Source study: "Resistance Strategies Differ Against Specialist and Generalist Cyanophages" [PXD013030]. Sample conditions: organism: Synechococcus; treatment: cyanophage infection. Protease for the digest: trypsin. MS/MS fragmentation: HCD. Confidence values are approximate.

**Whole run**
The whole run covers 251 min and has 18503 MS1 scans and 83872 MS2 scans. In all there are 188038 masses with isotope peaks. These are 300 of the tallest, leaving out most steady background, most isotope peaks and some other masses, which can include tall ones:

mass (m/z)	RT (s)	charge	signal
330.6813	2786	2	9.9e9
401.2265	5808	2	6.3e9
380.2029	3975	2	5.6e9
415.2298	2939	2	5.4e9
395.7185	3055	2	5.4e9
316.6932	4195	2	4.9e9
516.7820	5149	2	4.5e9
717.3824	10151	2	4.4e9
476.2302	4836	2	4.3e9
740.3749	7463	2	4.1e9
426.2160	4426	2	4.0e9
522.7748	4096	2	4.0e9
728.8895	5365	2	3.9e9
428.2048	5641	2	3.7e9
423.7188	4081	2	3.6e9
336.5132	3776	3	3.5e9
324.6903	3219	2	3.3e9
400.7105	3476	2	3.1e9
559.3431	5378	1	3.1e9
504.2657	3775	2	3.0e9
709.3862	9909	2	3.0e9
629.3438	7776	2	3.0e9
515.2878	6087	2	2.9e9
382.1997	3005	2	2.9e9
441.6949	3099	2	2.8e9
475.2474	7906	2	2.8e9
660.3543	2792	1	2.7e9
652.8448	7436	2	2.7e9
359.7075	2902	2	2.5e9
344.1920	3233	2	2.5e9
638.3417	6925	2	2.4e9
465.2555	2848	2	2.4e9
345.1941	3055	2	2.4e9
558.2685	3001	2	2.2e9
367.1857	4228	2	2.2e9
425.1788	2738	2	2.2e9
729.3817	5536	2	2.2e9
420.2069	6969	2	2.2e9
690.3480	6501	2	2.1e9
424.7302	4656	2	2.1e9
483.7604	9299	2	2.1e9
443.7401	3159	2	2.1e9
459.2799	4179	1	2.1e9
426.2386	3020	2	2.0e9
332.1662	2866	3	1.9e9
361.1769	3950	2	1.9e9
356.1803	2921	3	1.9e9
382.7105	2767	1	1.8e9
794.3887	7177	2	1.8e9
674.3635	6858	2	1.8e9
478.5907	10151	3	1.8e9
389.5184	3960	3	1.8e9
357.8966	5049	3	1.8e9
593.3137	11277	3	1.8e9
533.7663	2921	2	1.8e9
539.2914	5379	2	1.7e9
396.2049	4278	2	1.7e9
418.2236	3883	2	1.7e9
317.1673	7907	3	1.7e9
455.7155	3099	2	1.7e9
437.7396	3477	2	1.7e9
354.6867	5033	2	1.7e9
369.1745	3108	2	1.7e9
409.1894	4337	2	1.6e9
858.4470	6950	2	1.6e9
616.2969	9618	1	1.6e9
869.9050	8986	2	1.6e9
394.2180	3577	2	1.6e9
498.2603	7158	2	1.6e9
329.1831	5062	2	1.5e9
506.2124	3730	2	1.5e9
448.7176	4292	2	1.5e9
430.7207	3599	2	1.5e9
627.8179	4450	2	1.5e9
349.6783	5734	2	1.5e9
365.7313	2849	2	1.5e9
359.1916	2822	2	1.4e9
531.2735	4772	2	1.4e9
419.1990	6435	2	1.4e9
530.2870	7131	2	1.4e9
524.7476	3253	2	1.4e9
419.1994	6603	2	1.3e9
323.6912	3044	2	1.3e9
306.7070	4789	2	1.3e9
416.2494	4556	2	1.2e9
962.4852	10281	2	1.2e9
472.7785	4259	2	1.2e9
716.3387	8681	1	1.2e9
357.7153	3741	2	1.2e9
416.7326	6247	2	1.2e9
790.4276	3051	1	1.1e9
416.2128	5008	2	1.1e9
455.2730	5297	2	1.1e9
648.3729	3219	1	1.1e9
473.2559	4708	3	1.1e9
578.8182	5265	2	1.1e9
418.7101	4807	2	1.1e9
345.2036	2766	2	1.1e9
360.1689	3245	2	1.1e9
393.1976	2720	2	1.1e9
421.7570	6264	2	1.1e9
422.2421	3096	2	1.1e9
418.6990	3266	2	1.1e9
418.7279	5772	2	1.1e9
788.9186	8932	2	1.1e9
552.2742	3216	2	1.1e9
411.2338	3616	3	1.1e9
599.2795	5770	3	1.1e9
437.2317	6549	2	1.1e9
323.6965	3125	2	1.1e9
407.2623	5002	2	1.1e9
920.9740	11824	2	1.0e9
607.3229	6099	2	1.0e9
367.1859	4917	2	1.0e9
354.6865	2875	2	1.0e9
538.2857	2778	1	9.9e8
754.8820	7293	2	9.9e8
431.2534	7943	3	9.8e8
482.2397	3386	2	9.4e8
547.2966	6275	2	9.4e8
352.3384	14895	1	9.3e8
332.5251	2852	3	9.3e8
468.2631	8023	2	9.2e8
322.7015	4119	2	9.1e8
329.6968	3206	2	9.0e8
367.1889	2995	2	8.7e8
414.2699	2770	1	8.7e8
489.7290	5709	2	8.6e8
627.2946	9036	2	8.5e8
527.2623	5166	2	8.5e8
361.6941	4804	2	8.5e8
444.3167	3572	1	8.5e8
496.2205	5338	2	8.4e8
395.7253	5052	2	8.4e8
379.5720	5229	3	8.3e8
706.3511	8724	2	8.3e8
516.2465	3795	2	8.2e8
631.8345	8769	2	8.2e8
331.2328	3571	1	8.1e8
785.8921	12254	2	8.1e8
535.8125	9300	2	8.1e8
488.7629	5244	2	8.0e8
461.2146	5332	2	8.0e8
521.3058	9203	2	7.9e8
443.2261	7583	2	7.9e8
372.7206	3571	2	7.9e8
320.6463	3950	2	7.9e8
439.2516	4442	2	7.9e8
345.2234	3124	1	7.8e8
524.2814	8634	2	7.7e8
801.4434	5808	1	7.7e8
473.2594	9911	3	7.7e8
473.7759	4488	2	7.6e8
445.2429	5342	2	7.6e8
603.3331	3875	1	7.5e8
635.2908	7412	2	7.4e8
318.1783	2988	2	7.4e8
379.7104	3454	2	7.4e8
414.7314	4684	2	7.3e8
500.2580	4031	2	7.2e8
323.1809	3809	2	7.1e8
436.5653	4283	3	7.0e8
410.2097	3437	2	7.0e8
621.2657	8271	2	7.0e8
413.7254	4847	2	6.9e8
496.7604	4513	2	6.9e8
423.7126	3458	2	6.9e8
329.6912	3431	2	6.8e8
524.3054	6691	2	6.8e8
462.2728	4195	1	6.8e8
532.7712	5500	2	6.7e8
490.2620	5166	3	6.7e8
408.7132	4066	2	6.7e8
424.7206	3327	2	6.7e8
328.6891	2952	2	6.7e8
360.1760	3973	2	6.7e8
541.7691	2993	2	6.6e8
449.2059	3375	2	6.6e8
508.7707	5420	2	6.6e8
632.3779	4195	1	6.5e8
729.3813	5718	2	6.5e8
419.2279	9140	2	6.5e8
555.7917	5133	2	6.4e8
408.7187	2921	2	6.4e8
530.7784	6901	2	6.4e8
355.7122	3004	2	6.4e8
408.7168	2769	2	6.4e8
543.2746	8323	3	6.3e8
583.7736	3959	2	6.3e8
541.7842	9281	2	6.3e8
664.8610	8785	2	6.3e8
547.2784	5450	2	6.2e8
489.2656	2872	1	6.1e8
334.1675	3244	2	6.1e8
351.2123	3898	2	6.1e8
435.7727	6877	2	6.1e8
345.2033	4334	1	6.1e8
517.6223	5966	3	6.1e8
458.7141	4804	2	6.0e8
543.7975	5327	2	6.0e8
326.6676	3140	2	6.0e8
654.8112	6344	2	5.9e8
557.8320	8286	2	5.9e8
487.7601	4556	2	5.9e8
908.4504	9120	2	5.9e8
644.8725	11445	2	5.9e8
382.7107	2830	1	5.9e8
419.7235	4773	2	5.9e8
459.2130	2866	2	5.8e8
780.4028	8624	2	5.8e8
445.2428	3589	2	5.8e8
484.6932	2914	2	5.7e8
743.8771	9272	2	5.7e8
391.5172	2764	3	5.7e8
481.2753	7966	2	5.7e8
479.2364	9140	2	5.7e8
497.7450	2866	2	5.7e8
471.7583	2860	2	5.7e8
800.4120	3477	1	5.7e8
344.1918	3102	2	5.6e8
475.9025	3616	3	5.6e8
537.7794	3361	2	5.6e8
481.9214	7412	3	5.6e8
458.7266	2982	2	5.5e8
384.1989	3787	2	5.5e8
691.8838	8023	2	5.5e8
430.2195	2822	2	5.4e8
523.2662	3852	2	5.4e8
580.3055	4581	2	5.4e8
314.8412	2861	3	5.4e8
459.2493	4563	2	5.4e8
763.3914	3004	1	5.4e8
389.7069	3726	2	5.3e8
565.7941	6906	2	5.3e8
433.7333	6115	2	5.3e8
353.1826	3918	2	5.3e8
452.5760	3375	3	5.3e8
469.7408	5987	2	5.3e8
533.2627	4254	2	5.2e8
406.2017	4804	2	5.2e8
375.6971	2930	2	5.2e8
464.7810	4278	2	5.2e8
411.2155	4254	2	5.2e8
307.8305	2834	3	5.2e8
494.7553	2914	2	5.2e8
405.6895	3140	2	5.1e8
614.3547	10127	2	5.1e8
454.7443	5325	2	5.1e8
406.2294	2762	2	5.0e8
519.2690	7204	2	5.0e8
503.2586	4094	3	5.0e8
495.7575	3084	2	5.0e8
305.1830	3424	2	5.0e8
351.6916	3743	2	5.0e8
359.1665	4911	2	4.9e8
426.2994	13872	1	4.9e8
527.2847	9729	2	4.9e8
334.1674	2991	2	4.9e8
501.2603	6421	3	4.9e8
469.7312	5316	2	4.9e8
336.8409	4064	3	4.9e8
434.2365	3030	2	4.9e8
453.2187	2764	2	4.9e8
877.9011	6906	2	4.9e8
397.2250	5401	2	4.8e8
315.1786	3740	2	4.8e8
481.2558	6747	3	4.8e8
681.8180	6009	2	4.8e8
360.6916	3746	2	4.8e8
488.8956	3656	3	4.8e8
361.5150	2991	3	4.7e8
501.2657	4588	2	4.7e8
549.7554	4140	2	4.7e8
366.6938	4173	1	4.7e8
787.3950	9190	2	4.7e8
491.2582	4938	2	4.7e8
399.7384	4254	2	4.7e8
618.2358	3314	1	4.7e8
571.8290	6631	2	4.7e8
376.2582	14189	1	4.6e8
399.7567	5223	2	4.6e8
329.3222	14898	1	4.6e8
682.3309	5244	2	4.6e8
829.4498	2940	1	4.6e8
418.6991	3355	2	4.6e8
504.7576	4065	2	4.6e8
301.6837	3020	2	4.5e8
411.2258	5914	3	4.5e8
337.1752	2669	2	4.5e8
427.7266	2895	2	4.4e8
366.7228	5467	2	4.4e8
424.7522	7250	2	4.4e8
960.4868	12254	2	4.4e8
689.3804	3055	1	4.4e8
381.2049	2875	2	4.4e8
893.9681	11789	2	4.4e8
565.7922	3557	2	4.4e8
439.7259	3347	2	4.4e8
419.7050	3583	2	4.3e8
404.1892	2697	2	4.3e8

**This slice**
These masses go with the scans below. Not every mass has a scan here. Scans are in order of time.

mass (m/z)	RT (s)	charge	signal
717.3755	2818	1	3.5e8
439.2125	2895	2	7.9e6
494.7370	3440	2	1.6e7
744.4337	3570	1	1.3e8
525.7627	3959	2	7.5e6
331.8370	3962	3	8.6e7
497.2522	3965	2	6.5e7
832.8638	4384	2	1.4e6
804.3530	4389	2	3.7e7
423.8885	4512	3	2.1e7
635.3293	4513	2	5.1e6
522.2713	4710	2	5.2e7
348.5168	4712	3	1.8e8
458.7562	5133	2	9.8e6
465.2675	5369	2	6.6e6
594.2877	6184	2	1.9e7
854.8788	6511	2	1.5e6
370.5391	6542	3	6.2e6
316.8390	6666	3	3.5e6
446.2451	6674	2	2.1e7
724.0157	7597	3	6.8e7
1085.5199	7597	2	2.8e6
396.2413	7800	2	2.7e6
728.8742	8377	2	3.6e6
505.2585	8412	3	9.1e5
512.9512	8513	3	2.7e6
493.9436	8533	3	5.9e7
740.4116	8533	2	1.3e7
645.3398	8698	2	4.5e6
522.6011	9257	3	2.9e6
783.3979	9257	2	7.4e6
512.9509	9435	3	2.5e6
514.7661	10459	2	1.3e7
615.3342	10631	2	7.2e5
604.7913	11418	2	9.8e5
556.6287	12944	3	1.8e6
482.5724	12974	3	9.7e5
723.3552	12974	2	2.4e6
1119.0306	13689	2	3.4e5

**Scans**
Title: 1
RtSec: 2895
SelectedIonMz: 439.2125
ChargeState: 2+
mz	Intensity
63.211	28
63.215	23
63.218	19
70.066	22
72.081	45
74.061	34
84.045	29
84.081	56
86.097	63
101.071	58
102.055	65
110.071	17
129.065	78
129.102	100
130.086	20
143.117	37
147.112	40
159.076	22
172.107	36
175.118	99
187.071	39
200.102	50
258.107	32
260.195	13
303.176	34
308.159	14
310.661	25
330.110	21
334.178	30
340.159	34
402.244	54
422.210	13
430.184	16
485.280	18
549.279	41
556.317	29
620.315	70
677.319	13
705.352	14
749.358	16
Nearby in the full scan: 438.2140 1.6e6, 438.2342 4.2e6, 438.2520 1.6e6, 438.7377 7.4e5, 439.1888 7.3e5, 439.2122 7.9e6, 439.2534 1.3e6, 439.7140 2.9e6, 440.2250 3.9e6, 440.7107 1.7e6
Marked peaks: y1 +R (175.118); y2 +Q (303.176); y3 +V (402.244); y4 +M[Oxidation] (549.279); y5 +A (620.315); y5++ (310.661); y6 +E (749.358); b2 +AG (129.065); b3 +E (258.107); y4-CH4SO (485.280); y5-CH4SO (556.317); a2 (101.071); immonium V (72.081); immonium E-H2O (84.045); immonium E (102.055)
Leading candidate: AGEAM[Oxidation]VQR (99%)

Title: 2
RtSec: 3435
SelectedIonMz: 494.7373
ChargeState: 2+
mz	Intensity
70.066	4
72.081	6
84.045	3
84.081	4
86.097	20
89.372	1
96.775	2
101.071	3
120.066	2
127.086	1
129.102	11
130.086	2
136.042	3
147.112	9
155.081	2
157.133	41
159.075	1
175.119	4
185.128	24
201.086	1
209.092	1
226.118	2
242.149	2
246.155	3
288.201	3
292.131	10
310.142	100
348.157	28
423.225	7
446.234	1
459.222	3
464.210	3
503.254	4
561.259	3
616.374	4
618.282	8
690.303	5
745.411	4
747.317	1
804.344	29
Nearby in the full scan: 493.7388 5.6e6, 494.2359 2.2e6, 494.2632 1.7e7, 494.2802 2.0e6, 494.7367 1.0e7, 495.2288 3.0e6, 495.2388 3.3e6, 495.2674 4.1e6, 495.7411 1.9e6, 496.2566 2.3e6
Marked peaks: y1 +R (175.119); y2 +A (246.155); y4 +EQ (503.254); y5 +D (618.282); y6 +E (747.317); y7 +G (804.344); y8++ +L (459.222); b2 +AL (185.128); b3 +G (242.149); a2 (157.133); immonium E-H2O (84.045); immonium L/I (86.097); immonium Q (101.071)
Leading candidate: ALGEDEQAR (99%)

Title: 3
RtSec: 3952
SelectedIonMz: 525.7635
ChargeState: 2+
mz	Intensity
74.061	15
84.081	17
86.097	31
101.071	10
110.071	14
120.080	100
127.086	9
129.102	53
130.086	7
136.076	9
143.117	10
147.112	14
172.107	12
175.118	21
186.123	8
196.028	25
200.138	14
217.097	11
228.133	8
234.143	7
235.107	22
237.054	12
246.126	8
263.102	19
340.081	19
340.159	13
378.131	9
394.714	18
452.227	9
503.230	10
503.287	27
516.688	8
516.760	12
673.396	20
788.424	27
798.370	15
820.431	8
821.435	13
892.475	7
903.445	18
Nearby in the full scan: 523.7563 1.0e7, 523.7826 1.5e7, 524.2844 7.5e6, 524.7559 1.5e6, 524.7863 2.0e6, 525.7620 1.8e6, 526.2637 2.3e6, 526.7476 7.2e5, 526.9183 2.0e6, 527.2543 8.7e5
Marked peaks: y1 +K (147.112); y4 +GNK[Carbamidomethyl] (503.287); y6 +GL (673.396); y7 +D (788.424); y7++ (394.714); y8 +D (903.445); y8++ (452.227); b2 +FD (263.102); b3 +D (378.131); y1-H2O (129.102); y1-NH3 (130.086); a2 (235.107); prec-H2O++ (516.760); internal GLG (228.133); immonium K-NH3 (84.081); immonium L/I (86.097); immonium F (120.080)
Leading candidate: FDDGLGNK[Carbamidomethyl]K (70%)

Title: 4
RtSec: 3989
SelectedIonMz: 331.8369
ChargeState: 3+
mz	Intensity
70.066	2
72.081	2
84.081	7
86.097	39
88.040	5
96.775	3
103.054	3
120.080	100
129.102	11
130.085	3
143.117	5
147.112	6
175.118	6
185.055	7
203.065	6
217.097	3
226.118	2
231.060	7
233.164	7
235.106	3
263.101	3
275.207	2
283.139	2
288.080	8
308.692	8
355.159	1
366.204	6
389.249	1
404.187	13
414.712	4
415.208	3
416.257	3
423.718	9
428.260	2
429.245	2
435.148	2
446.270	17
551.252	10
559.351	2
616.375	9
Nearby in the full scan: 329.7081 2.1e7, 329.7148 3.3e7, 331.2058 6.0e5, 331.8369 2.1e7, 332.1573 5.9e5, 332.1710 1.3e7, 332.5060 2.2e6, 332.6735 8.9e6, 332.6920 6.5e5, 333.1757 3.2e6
Marked peaks: y1 +K (147.112); y2 +K (275.207); y3 +N (389.249); y4 +G (446.270); y5 +L (559.351); y6 +G (616.375); y6++ (308.692); y7++ +D (366.204); y8++ +D (423.718); b2 +FD (263.101); b4 +DG (435.148); y1-H2O (129.102); y1-NH3 (130.085); y4-H2O (428.260); y4-NH3 (429.245); y8-H2O++ (414.712); y8-NH3++ (415.208); a2 (235.106); internal DD-CO (203.065); internal DD (231.060); internal DDG (288.080); immonium K-NH3 (84.081); immonium L/I (86.097); immonium D (88.040); immonium F (120.080)
Leading candidate: FDDGLGNKK (99%)

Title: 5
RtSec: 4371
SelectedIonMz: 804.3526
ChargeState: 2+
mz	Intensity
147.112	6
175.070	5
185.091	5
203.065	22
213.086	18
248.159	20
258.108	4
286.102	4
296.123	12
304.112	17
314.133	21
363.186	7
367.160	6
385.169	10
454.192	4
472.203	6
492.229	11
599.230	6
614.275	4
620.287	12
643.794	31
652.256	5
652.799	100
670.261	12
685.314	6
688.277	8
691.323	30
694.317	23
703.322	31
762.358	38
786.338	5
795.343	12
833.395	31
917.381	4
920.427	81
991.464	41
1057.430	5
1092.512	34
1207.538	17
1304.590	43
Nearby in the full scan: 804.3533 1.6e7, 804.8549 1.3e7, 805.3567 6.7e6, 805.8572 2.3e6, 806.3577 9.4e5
Marked peaks: y1 +K (147.112); y2 +T (248.159); y3 +D (363.186); y4 +E (492.229); y5 +Q (620.287); y6 +A (691.323); y7 +A (762.358); y8 +A (833.395); y9 +S (920.427); y10 +A (991.464); y11 +T (1092.512); y12 +D (1207.538); y13 +P (1304.590); y13++ (652.799); y14++ +T (703.322); b2 +SD (203.065); b3 +T (304.112); b7 (688.277); b10 +SAA (917.381); y13-H2O++ (643.794); y14-H2O++ (694.317); b3-H2O (286.102); b6-H2O (599.230); b7-H2O (670.261); a2 (175.070); prec-H2O++ (795.343); internal PD-CO (185.091); internal PD (213.086); internal QE (258.108); internal DTP-H2O (296.123); internal DTP (314.133); internal PDTA (385.169); internal PDTAS (472.203)
Leading candidate: SDTPDTASAAAQEDTK (99%)

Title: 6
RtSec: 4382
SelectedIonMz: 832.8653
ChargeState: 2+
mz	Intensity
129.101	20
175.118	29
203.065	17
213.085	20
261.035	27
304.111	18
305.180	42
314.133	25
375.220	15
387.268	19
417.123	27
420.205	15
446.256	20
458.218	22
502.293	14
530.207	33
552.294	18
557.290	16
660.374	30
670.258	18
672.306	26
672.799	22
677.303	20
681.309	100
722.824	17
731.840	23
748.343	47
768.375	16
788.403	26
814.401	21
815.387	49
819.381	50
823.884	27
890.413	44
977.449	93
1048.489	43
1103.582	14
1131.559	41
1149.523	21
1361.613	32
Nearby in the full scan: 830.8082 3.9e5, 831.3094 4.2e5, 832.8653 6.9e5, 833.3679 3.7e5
Marked peaks: y2 +TK[Carbamidomethyl] (305.180); y3 +D (420.205); y5 +QE (677.303); y6 +A (748.343); y7 +A (819.381); y8 +A (890.413); y9 +S (977.449); y10 +A (1048.489); y11 +T (1149.523); y13 +PD (1361.613); y13++ (681.309); y14++ +T (731.840); b2 +SD (203.065); b3 +T (304.111); y13-H2O++ (672.306); y13-NH3++ (672.799); y14-H2O++ (722.824); b7-H2O (670.258); internal PD (213.085); internal DTP (314.133)
Leading candidate: SDTPDTASAAAQEDTK[Carbamidomethyl] (30%); or SDTPDTASAAAQED[Carbamidomethyl]TK (15%)

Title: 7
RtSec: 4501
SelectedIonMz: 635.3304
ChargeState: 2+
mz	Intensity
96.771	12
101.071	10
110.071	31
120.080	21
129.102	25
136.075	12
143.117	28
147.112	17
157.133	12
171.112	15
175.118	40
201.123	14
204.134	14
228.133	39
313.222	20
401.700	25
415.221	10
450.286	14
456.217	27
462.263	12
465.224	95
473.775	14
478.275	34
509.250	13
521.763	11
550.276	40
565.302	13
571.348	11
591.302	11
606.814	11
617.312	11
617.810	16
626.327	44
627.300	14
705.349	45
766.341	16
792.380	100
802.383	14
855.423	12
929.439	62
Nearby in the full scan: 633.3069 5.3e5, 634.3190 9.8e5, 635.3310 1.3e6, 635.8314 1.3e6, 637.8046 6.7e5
Marked peaks: y1 +R (175.118); y4 +STV (462.263); y5 +E (591.302); y7 +GG (705.349); y8 +S (792.380); y9 +H (929.439); y9++ (465.224); y10++ +L (521.763); y11++ +G (550.276); y12++ +I (606.814); b2 +GI (171.112); b3 +G (228.133); b5 +LH (478.275); b6 +S (565.302); y9-H2O++ (456.217); a2 (143.117); prec-H2O++ (626.327); internal TV (201.123); immonium H (110.071)
Leading candidate: GIGLHSGGESTVR (99%)

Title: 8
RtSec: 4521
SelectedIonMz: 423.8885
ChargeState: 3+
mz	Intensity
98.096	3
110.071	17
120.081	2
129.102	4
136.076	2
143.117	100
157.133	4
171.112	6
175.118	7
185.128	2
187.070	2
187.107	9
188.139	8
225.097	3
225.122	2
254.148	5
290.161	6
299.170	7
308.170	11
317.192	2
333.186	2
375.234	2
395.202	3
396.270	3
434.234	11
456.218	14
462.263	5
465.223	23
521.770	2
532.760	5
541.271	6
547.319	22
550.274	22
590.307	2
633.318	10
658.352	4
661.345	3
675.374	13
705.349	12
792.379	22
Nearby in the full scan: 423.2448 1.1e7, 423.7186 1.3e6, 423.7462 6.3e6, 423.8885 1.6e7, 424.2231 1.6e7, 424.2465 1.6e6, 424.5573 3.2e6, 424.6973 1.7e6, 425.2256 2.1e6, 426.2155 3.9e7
Same neutral mass as scan 7, at another charge and at about the same time. Shared peaks include scan 7's b2, y1, y4, y7, y8, y9++, y10++ and y11++.
Marked peaks: y1 +R (175.118); y3 +TV (375.234); y4 +S (462.263); y7 +GGE (705.349); y8 +S (792.379); y9++ +H (465.223); y10++ +L (521.770); y11++ +G (550.274); b2 +GI (171.112); y9-H2O++ (456.218); y11-H2O++ (541.271); b8-H2O (661.345); a2 (143.117); internal GE (187.070); internal HS (225.097); internal GLH (308.170); internal GLHS (395.202); immonium H (110.071)
Leading candidate: GIGLHSGGESTVR (99%)

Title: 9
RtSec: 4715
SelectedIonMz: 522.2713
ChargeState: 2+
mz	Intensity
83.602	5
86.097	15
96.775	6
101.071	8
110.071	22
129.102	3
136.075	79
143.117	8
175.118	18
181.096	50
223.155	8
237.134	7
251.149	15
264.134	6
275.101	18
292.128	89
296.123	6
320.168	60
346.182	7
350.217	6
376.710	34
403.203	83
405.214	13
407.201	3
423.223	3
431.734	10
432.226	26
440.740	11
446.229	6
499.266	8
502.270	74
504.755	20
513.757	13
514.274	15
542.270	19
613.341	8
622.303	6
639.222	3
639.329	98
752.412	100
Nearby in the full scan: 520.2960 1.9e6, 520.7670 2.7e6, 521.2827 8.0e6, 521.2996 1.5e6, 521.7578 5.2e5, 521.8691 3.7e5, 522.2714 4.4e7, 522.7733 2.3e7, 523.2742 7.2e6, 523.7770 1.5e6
Marked peaks: y1 +R (175.118); y3 +GN (346.182); y4 +G (403.203); y5 +V (502.270); y6 +H (639.329); y6++ (320.168); y7 +L (752.412); y7++ (376.710); y8++ +Q (440.740); b2 +YQ (292.128); b3 +L (405.214); b4 +H (542.270); y6-NH3 (622.303); y8-NH3++ (432.226); b2-NH3 (275.101); a2 (264.134); a4 (514.274); prec-NH3++ (513.757); internal LH-CO (223.155); internal HV (237.134); internal LH (251.149); internal LHV (350.217); immonium L/I (86.097); immonium Q (101.071); immonium H (110.071); immonium Y (136.075)
Leading candidate: YQLHVGGNR (99%)

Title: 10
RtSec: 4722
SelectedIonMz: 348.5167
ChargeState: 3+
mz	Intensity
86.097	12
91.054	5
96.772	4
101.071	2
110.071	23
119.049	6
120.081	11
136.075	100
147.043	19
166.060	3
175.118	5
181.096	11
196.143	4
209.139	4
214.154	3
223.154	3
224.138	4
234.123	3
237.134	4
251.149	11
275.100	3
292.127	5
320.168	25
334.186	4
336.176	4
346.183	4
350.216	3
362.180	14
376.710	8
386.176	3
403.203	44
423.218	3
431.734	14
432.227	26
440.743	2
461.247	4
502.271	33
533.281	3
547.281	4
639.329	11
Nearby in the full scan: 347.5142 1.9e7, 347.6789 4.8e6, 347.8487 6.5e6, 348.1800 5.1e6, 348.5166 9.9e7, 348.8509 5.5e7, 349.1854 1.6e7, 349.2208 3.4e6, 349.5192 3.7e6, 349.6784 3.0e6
Same neutral mass as scan 9, in a different charge state and at about the same time. Shared peaks include that scan's y1, y3, y4, y5, y6, y6++, y7++ and y8++.
Marked peaks: y1 +R (175.118); y3 +GN (346.183); y4 +G (403.203); y5 +V (502.271); y6 +H (639.329); y6++ (320.168); y7++ +L (376.710); y8++ +Q (440.743); b2 +YQ (292.127); y4-NH3 (386.176); y8-NH3++ (432.227); b2-NH3 (275.100); internal HV-CO (209.139); internal LH-CO (223.154); internal HV (237.134); internal LH (251.149); internal LHV (350.216); immonium L/I (86.097); immonium Q (101.071); immonium H (110.071); immonium Y (136.075)
Leading candidate: YQLHVGGNR (99%)

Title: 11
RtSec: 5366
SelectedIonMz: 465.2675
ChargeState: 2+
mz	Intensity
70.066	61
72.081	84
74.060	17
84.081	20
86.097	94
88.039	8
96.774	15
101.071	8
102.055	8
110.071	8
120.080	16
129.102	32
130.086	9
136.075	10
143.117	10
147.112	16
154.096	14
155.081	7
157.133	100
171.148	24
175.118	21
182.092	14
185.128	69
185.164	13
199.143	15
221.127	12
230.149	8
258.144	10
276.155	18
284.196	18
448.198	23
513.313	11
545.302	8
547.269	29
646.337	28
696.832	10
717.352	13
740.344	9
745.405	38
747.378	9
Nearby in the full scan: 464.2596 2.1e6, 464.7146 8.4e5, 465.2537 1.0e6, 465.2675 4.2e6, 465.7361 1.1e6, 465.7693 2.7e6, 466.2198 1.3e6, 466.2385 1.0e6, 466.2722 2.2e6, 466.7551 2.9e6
Marked peaks: y1 +K (147.112); y2 +E (276.155); y4 +GN[Deamidated] (448.198); y5 +V (547.269); y6 +V (646.337); y7 +V (745.405); b2 +AI (185.128); b3 +V (284.196); y1-H2O (129.102); y1-NH3 (130.086); y2-H2O (258.144); a2 (157.133); internal VV-CO (171.148); internal VV (199.143); immonium V (72.081); immonium K-NH3 (84.081); immonium L/I (86.097); immonium E (102.055)
Leading candidate: AIVVVGN[Deamidated]EK (98%)

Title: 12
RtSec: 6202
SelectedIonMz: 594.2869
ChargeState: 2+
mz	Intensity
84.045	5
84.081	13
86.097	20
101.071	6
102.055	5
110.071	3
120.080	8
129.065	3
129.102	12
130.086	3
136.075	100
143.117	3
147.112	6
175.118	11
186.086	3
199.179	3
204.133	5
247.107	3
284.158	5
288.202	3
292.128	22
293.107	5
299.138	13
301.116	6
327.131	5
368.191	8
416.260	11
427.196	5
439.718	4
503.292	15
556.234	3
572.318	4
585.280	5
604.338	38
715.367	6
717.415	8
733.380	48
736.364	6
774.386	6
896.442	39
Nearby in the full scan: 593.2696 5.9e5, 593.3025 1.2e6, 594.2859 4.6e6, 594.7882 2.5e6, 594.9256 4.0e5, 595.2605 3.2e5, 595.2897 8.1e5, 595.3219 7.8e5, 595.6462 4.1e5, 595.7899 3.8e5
Marked peaks: y1 +R (175.118); y2 +L (288.202); y4 +GA (416.260); y5 +S (503.292); y6 +T (604.338); y7 +E (733.380); y8 +Y (896.442); b2 +AG (129.065); b3 +Y (292.128); y7-H2O (715.367); y8-H2O++ (439.718); a2 (101.071); prec-H2O++ (585.280); internal YY-CO (299.138); internal YY (327.131); immonium E-H2O (84.045); immonium L/I (86.097); immonium E (102.055); immonium Y (136.075)
Leading candidate: AGYYETSGALR (99%)

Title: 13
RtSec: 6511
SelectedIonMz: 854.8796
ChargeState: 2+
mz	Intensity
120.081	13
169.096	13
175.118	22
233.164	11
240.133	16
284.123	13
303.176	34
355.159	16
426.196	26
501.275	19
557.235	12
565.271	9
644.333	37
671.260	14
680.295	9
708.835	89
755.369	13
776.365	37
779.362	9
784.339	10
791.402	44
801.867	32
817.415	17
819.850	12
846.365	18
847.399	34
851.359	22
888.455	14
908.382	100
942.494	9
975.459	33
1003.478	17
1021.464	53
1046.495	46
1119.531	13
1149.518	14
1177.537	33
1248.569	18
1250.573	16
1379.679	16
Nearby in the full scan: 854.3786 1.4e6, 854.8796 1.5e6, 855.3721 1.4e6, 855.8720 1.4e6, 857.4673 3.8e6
Marked peaks: y1 +R (175.118); y2 +Q (303.176); y4 +FD (565.271); y5 +D (680.295); y7 +GN (851.359); y8 +G (908.382); y9 +L (1021.464); y10 +Q (1149.518); y11 +T (1250.573); b7-NH3 (671.260); b8-NH3 (784.339); prec-NH3++ (846.365); immonium F (120.081)
Leading candidate: ATNGDTQLGGNDFDQR (99%)

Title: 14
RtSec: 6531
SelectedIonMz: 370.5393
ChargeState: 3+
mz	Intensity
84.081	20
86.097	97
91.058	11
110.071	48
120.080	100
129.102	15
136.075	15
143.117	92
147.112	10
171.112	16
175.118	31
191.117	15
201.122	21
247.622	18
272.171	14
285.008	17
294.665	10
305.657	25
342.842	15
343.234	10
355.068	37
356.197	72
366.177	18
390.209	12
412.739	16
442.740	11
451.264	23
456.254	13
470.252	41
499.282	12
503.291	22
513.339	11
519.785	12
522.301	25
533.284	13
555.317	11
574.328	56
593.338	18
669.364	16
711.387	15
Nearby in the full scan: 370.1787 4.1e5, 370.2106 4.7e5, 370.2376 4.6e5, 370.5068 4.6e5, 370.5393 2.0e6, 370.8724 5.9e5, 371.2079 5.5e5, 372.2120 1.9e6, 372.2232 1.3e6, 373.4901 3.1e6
Marked peaks: y1 +R (175.118); y3 +SQ (390.209); y4 +L (503.291); y5 +A (574.328); y6 +H (711.387); y6++ (356.197); y7++ +L (412.739); y8++ +D (470.252); y9++ +V (519.785); b2 +AV (171.112); a2 (143.117); internal LS (201.122); internal DLH (366.177); immonium L/I (86.097); immonium H (110.071)
Leading candidate: AVDLHALSQR (99%)

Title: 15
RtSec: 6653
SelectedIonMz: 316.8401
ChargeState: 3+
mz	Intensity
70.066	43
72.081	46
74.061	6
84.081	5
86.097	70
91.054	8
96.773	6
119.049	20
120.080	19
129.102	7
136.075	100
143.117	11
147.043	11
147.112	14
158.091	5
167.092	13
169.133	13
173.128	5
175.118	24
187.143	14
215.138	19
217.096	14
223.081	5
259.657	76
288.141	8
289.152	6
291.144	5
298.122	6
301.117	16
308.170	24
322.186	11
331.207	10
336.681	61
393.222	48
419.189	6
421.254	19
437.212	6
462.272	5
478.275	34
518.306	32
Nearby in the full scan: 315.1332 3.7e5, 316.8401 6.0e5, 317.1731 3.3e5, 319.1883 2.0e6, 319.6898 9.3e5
Marked peaks: y1 +R (175.118); y3 +GV (331.207); y4 +F (478.275); y5++ +H[Carbamidomethyl] (336.681); y6++ +L (393.222); y1-NH3 (158.091); internal LH[Carbamidomethyl] (308.170); immonium V (72.081); immonium L/I (86.097); immonium F (120.080); immonium Y (136.075)
Leading candidate: YLH[Carbamidomethyl]FGVR (75%)

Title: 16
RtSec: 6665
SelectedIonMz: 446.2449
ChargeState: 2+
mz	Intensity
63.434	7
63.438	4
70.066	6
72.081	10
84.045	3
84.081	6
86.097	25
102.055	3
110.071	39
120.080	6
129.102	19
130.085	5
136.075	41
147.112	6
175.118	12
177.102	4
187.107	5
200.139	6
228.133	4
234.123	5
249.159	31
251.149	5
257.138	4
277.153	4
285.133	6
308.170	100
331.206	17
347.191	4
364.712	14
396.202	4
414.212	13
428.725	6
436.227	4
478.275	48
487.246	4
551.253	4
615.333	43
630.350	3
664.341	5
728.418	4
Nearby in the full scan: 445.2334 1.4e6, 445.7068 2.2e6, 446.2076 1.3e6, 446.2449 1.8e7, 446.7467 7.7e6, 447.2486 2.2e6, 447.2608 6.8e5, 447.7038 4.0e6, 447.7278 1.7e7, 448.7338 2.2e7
Marked peaks: y1 +R (175.118); y3 +GV (331.206); y4 +F (478.275); y5 +H (615.333); y5++ (308.170); y6 +L (728.418); y6++ (364.712); b2 +YL (277.153); b3 +H (414.212); b3-H2O (396.202); a2 (249.159); internal LH (251.149); internal HF-CO (257.138); internal HF (285.133); immonium V (72.081); immonium L/I (86.097); immonium H (110.071); immonium F (120.080); immonium Y (136.075)
Leading candidate: YLHFGVR (99%)

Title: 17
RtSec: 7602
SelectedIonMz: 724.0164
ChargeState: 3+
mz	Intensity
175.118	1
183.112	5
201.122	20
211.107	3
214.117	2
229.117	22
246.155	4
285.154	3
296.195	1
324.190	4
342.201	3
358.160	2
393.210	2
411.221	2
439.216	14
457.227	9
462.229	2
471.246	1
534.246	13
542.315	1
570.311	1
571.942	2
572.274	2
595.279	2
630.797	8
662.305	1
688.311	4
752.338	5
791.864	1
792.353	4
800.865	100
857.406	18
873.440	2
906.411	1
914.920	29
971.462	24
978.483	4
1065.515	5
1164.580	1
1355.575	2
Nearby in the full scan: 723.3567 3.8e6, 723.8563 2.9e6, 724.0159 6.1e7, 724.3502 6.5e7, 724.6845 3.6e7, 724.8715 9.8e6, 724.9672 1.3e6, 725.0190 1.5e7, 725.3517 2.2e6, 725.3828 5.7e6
Marked peaks: y1 +R (175.118); y2 +A (246.155); y4 +SE (462.229); y6 +AE (662.305); y11++ (595.279); y12++ +A (630.797); y13++ +D (688.311); y14++ +Q (752.338); y15++ +P (800.865); y16++ +L (857.406); y17++ +D (914.920); y18++ +I (971.462); b2 +EV (229.117); b3 +I (342.201); b4 +D (457.227); b5 +L (570.311); y15-H2O++ (791.864); y15-NH3++ (792.353); y17-NH3++ (906.411); b2-H2O (211.107); b3-H2O (324.190); b4-H2O (439.216); a2 (201.122); a5 (542.315)
Leading candidate: EVIDLPQDAANRGEAESEAR (99%)

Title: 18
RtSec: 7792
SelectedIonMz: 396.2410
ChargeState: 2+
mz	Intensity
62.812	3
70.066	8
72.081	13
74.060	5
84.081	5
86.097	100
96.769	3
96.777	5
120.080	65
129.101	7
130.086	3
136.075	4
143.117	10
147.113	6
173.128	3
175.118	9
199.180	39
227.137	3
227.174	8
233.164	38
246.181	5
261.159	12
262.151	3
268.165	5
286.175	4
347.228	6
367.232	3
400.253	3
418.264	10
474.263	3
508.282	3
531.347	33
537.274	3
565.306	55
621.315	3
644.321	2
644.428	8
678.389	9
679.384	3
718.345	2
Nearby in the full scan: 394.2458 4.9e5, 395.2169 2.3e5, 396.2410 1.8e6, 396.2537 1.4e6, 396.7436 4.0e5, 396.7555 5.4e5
Marked peaks: y1 +R (175.118); y4 +SFV (508.282); y5 +G (565.306); y6 +L (678.389); b2 +LL (227.174); a2 (199.180); immonium V (72.081); immonium L/I (86.097); immonium F (120.080)
Leading candidate: LLGSFVR (90%)
Another precursor seems to contribute: FLIATVK, charge 2, m/z 396.25; its peaks: y1 (147.113); y2 (246.181); b2 (261.159); y3 (347.228); y4 (418.264); y5 (531.347); y6 (644.428)

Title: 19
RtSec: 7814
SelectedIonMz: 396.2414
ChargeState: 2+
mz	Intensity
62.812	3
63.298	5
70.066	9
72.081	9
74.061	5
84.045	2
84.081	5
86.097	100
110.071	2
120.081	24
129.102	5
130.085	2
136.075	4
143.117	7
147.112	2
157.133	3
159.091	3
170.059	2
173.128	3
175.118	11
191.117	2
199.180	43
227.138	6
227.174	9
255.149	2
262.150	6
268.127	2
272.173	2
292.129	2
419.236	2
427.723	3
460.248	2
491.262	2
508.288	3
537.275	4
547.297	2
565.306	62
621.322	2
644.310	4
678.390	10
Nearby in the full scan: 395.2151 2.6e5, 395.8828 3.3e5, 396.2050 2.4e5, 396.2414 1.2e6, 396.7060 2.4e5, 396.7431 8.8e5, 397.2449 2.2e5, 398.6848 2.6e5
The same precursor as scan 18 and at about the same time. Recurring here: scan 18's b2, y1, y4, y5 and y6.
Marked peaks: y1 +R (175.118); y4 +SFV (508.288); y5 +G (565.306); y6 +L (678.390); b2 +LL (227.174); y4-NH3 (491.262); y5-H2O (547.297); a2 (199.180); internal GSF (292.129); immonium V (72.081); immonium L/I (86.097); immonium F (120.081)
Leading candidate: LLGSFVR (95%)

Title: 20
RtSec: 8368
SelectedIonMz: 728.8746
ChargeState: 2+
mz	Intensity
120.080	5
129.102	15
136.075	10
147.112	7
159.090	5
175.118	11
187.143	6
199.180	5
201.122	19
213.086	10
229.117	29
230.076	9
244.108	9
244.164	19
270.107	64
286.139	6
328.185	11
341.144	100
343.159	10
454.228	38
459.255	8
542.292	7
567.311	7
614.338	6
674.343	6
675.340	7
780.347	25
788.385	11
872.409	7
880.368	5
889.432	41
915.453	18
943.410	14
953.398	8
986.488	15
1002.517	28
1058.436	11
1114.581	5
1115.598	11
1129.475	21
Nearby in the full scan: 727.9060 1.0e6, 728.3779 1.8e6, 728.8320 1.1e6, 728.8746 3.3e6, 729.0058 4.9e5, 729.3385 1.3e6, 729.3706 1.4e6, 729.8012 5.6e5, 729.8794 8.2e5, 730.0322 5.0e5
Marked peaks: y1 +K (147.112); y8 (915.453); y9 +A (986.488); y10 +K (1114.581); y11++ +L (614.338); b2 +ND (230.076); b3 +L (343.159); b5 +KA (542.292); y1-H2O (129.102); y2-NH3 (201.122); b4-NH3 (454.228); internal DVA (286.139); immonium W (159.090)
Leading candidate: NDLKAPWEDVAAK (90%)

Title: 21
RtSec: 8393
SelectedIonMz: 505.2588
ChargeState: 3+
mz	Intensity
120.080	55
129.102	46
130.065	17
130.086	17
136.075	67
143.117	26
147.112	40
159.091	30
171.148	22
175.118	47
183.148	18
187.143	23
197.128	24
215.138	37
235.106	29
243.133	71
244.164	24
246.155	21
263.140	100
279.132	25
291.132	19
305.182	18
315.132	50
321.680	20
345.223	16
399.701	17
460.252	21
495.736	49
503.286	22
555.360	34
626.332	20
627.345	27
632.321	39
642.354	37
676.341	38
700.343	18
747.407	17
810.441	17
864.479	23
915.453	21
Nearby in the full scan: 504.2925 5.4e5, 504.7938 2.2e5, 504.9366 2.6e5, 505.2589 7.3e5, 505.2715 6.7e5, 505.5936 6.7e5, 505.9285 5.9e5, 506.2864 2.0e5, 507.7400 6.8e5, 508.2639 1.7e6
Marked peaks: y1 +K (147.112); y5 (503.286); y6 +E (632.321); y8 +PW (915.453); y1-H2O (129.102); y1-NH3 (130.086); immonium W (159.091)
Leading candidate: [Carbamidomethyl]-NDLKAPWEDVAAK (25%); or NDLK[Carbamidomethyl]APWEDVAAK (10%)

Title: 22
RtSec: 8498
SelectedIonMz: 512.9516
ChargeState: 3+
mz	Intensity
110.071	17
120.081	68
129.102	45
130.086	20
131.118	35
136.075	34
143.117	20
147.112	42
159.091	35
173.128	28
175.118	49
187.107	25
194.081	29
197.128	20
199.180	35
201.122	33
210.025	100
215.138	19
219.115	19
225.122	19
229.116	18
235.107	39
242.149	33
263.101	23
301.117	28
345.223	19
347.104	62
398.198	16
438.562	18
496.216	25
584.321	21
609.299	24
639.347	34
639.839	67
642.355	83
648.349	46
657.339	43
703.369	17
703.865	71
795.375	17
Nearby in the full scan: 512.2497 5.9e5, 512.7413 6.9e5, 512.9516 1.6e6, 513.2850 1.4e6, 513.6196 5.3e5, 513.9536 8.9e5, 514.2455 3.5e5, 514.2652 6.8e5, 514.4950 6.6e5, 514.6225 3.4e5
Marked peaks: y1 +K (147.112); y9++ (584.321); y10++ +Q (648.349); b2 +LQ (242.149); y1-H2O (129.102); y1-NH3 (130.086); y10-H2O++ (639.347); y10-NH3++ (639.839); y11-H2O++ (703.369); y11-NH3++ (703.865); b2-NH3 (225.122); immonium H (110.071)
Leading candidate: LQQLEH[Carbamidomethyl]ELQTLK (25%); or LQQLEHE[Carbamidomethyl]LQTLK (5%)

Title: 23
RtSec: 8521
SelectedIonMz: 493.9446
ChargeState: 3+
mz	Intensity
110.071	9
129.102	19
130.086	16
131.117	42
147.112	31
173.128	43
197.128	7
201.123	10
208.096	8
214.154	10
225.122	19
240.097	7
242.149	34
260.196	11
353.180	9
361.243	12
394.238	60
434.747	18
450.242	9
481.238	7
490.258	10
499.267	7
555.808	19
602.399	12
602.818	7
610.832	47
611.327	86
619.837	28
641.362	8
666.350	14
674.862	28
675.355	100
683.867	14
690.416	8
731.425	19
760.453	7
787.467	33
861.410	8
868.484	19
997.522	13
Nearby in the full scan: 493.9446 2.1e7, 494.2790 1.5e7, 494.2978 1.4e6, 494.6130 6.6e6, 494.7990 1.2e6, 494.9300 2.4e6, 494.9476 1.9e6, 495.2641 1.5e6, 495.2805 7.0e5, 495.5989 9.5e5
Marked peaks: y1 +K (147.112); y2 +L (260.196); y3 +T (361.243); y6 +ELQ (731.425); y7 +H (868.484); y7++ (434.747); y8 +E (997.522); y8++ (499.267); y9++ +L (555.808); y10++ +Q (619.837); y11++ +Q (683.867); b2 +LQ (242.149); y1-H2O (129.102); y1-NH3 (130.086); y8-H2O++ (490.258); y10-H2O++ (610.832); y10-NH3++ (611.327); y11-H2O++ (674.862); y11-NH3++ (675.355); b2-NH3 (225.122); b3-NH3 (353.180); b7-NH3 (861.410); a2 (214.154); immonium H (110.071)
Leading candidate: LQQLEHELQTLK (99%)

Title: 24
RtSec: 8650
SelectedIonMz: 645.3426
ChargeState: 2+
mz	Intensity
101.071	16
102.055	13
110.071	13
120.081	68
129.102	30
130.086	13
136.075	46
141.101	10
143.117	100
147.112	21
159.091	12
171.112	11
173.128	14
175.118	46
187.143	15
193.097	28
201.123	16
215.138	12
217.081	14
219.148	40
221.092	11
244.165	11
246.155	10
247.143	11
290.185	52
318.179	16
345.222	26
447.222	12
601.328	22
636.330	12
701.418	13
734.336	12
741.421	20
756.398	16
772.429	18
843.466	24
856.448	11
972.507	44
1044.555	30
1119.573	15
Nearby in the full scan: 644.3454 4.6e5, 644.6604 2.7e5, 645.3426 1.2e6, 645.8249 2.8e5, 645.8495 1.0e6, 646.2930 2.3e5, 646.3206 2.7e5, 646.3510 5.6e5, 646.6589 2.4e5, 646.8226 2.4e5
Marked peaks: y1 +R (175.118); y2 +A (246.155); y3 +V (345.222); y7 (772.429); y8 +A (843.466); y9 +E (972.507); y10 +F (1119.573); b1 +[Carbamidomethyl]-L (171.112); b2 +F (318.179); b3 +E (447.222); a1 (143.117); a2 (290.185); immonium Q (101.071); immonium E (102.055); immonium F (120.081)
Leading candidate: [Carbamidomethyl]-LFEAGELQVAR (85%)

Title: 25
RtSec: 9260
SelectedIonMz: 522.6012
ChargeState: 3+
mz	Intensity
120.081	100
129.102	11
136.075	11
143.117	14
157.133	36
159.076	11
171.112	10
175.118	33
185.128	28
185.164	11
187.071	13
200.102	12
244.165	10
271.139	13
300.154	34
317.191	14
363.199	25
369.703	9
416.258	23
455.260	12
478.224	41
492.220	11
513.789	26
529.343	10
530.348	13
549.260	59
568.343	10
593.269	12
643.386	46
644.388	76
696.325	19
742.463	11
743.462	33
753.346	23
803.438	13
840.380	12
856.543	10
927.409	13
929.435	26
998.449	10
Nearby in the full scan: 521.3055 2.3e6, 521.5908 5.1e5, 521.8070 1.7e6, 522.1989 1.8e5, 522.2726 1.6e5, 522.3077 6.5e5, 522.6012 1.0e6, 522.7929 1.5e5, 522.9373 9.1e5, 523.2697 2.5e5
Marked peaks: y1 +R (175.118); y3 +TS (363.199); y4 +D (478.224); y5 +A (549.260); y6 +F (696.325); y7 +G (753.346); y8 +S (840.380); y9 +S (927.409); y10 +A (998.449); b2 +AL (185.128); b5 +AQA (455.260); b6 +L (568.343); a2 (157.133); internal AS (159.076); internal AQ (200.102); internal AQA (271.139); immonium F (120.081)
Leading candidate: ALAQALASSGFADTSR (99%)
Another precursor seems to contribute: ADLVNLVAAR, charge 2, m/z 521.31; its peaks: b2 (187.071); b3 (300.154); y3 (317.191); y4 (416.258); y5 (529.343); y6 (643.386)

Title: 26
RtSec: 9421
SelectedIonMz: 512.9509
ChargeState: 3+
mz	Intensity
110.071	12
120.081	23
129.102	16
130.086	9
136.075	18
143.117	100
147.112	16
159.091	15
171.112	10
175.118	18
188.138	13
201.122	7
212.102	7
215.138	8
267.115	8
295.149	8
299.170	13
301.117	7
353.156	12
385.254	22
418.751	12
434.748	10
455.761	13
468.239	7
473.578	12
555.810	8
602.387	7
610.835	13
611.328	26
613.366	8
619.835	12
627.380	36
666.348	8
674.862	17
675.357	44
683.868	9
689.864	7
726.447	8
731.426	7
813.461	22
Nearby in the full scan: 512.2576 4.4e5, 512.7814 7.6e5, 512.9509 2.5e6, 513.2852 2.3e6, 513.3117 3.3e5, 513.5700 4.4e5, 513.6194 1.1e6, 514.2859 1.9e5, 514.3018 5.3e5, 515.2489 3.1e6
Against scan 23, this peptide measures about 57.02 Da heavier. Shared peaks include that scan's y1, y6, y7++, y9++, y10++ and y11++. Moved by the same mass: scan 23's b2 to 299.170.
Marked peaks: y1 +K (147.112); y5 (602.387); y6 +E (731.426); y7++ +H (434.748); y9++ +LE (555.810); y10++ +Q (619.835); y11++ +Q (683.868); b1 +[Carbamidomethyl]-L (171.112); b2 +Q (299.170); y1-H2O (129.102); y1-NH3 (130.086); y10-H2O++ (610.835); y10-NH3++ (611.328); y11-H2O++ (674.862); y11-NH3++ (675.357); a1 (143.117); internal TL (215.138); immonium H (110.071)
Leading candidate: [Carbamidomethyl]-LQQLEHELQTLK (85%)

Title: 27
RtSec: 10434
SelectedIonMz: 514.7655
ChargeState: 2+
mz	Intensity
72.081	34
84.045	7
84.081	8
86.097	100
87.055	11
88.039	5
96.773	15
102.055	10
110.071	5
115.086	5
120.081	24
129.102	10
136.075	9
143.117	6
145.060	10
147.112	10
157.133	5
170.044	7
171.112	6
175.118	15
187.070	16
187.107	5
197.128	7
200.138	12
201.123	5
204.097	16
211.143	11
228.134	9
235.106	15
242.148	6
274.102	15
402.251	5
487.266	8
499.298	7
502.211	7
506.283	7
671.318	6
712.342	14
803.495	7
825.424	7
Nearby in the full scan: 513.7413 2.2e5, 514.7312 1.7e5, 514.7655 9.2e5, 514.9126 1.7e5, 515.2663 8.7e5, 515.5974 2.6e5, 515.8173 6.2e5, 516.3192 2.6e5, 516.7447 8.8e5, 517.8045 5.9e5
Marked peaks: y2 +NA (204.097); b2 +SG (145.060); b3 +E (274.102); b5 +LD (502.211); b7 +PL (712.342); b8 +L (825.424); y2-NH3 (187.070); immonium E-H2O (84.045); immonium L/I (86.097); immonium N (87.055); immonium D (88.039); immonium E (102.055)
Leading candidate: SGELDPLLNA (99%)

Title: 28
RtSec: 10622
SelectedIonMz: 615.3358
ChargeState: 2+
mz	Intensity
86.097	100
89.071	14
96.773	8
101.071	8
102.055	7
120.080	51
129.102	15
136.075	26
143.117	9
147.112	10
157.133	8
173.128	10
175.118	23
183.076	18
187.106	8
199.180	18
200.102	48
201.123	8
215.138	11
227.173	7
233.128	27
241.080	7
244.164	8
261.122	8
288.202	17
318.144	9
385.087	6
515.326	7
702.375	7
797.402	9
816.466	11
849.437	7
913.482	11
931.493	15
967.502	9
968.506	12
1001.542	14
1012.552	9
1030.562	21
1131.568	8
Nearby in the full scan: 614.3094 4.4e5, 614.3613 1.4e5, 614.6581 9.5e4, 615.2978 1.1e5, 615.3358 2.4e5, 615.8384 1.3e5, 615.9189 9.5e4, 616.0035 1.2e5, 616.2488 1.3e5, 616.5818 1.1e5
Marked peaks: y1 +R (175.118); y2 +L (288.202); y7 (931.493); y7-H2O (913.482); a1 (101.071); immonium L/I (86.097)
Leading candidate: QIGTLWQDLR (35%)

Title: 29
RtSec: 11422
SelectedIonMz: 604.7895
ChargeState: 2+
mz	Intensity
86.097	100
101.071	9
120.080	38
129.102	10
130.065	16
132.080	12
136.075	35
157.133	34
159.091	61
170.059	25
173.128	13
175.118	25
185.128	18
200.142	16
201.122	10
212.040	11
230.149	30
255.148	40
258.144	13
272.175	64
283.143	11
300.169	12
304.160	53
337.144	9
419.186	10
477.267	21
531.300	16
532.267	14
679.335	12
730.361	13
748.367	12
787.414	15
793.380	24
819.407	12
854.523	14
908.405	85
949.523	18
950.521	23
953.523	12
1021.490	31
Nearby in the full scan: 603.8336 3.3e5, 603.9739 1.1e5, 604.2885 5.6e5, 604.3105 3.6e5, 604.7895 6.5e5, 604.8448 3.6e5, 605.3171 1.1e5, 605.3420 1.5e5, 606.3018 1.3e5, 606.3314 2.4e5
Marked peaks: y1 +R (175.118); y2 +E (304.160); y3 +D (419.186); y4 +L (532.267); y5 +F (679.335); y6 +N (793.380); y7 +D (908.405); y8 +L (1021.490); b2 +WL (300.169); a2 (272.175); immonium L/I (86.097); immonium F (120.080); immonium W (159.091)
Leading candidate: WLDNFLDER with an M+1 precursor (99%)

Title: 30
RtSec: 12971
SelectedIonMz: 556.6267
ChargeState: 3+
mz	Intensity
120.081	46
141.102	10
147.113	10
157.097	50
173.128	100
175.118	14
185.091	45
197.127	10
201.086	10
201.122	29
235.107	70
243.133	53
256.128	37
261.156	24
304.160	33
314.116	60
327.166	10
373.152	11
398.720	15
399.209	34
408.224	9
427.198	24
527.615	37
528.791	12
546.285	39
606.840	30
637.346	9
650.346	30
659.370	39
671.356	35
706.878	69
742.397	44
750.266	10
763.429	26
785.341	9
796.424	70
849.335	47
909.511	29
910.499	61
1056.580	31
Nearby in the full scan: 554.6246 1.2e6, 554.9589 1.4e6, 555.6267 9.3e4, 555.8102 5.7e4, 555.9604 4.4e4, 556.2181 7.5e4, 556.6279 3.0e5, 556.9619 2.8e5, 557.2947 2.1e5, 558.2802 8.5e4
Marked peaks: y1 +R (175.118); y2 +E (304.160); y4 +LE (546.285); y5 +L (659.370); y6 +H (796.424); y6++ (398.720); y7 +L (909.511); y8 +F (1056.580); y8++ (528.791); y10++ +GV (606.840); y11++ +E (671.356); y12++ +A (706.878); y13++ +A (742.397); y14+++ +P (527.615); b2 +SP (185.091); b3 +A (256.128); b4 +A (327.166); a2 (157.097); internal AE (201.086); internal LE (243.133); immonium F (120.081)
Leading candidate: SPAAEGVFLHLLEER (99%)
Another precursor seems to contribute: SIFLELFNK, charge 2, m/z 555.81; its peaks: y1 (147.113); b2 (201.122); y2 (261.156); y3 (408.224); y5 (650.346); y6 (763.429); y7 (910.499)

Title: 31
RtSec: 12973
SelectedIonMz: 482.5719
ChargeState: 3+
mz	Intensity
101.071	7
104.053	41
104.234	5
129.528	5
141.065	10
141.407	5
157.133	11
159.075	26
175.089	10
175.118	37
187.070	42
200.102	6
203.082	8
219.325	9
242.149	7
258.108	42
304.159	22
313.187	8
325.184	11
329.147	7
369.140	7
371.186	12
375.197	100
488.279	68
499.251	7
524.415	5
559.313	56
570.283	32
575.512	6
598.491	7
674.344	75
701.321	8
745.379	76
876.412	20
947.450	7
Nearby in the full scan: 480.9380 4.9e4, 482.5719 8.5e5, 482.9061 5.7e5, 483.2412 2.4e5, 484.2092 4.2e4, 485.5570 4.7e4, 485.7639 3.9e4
Marked peaks: y1 +R (175.118); y2 +E (304.159); y3 +A (375.197); y4 +L (488.279); y5 +A (559.313); y6 +D (674.344); y7 +A (745.379); y8 +M (876.412); y9 +A (947.450); b2 +AD (187.070); b3 +A (258.108); b4 +L (371.186); b5 +Q (499.251); b6 +A (570.283); b7 +M (701.321); a2 (159.075); internal AM-CO (175.089); internal QA (200.102); internal AM (203.082); internal LQ (242.149); internal ALQ (313.187); immonium Q (101.071); immonium M (104.053)
Leading candidate: ADALQAMADALAER (99%)

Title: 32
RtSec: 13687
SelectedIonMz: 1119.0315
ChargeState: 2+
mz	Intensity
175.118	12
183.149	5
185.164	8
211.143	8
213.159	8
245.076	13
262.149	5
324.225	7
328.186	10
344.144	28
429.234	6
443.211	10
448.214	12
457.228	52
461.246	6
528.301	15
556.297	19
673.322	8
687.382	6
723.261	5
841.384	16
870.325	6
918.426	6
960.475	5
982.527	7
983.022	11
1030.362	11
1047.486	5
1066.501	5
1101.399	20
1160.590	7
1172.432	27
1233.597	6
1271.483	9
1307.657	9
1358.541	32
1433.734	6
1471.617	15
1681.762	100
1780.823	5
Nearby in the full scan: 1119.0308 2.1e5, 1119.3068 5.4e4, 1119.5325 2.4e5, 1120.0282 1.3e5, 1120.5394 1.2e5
Marked peaks: y1 +R (175.118); y2 +S (262.149); y4 +GE (448.214); y6 +C[Carbamidomethyl]D (723.261); y7 +F (870.325); y8 +C[Carbamidomethyl] (1030.362); y9 +A (1101.399); y10 +A (1172.432); y12 +SV (1358.541); y13 +L (1471.617); y15 +PI (1681.762); y15++ (841.384); y16 +V (1780.823); b2 +LV (213.159); b3 +D (328.186); b4 +E (457.228); b5 +V (556.297); a2 (185.164); a4 (429.234); a5 (528.301); internal PI-CO (183.149); internal PI (211.143); internal DE (245.076); internal PIL (324.225); internal VDE (344.144); internal VDEV (443.211)
Leading candidate: LVDEVPILSVAAC[Carbamidomethyl]FC[Carbamidomethyl]DGESR (99%)

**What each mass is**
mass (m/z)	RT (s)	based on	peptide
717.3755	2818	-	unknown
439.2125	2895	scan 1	AGEAM[Oxidation]VQR
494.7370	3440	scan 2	ALGEDEQAR
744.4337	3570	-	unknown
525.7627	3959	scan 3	FDDGLGNK[Carbamidomethyl]K (uncertain)
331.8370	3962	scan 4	FDDGLGNKK
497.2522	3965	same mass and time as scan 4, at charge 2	FDDGLGNKK
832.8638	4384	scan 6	SDTPDTASAAAQEDTK[Carbamidomethyl] (only a guess)
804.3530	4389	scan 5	SDTPDTASAAAQEDTK
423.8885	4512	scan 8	GIGLHSGGESTVR
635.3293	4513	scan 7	GIGLHSGGESTVR
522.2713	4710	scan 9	YQLHVGGNR
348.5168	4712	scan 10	YQLHVGGNR
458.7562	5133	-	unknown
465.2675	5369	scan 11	AIVVVGN[Deamidated]EK
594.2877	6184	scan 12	AGYYETSGALR
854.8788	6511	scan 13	ATNGDTQLGGNDFDQR
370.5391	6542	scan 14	AVDLHALSQR
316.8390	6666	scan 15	YLH[Carbamidomethyl]FGVR (uncertain)
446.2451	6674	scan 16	YLHFGVR
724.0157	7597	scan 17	EVIDLPQDAANRGEAESEAR
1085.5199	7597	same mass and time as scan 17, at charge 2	EVIDLPQDAANRGEAESEAR
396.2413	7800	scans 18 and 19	LLGSFVR
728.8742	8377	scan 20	NDLKAPWEDVAAK
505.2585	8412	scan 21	[Carbamidomethyl]-NDLKAPWEDVAAK (only a guess)
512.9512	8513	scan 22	LQQLEH[Carbamidomethyl]ELQTLK (only a guess)
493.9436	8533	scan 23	LQQLEHELQTLK
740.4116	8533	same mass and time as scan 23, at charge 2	LQQLEHELQTLK
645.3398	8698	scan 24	[Carbamidomethyl]-LFEAGELQVAR
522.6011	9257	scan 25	ALAQALASSGFADTSR
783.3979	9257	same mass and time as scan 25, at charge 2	ALAQALASSGFADTSR
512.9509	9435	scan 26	[Carbamidomethyl]-LQQLEHELQTLK
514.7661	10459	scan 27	SGELDPLLNA
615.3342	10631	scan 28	QIGTLWQDLR (only a guess)
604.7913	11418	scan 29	WLDNFLDER with an M+1 precursor
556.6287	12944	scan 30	SPAAEGVFLHLLEER
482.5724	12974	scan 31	ADALQAMADALAER
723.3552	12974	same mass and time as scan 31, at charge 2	ADALQAMADALAER
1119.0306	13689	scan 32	LVDEVPILSVAAC[Carbamidomethyl]FC[Carbamidomethyl]DGESR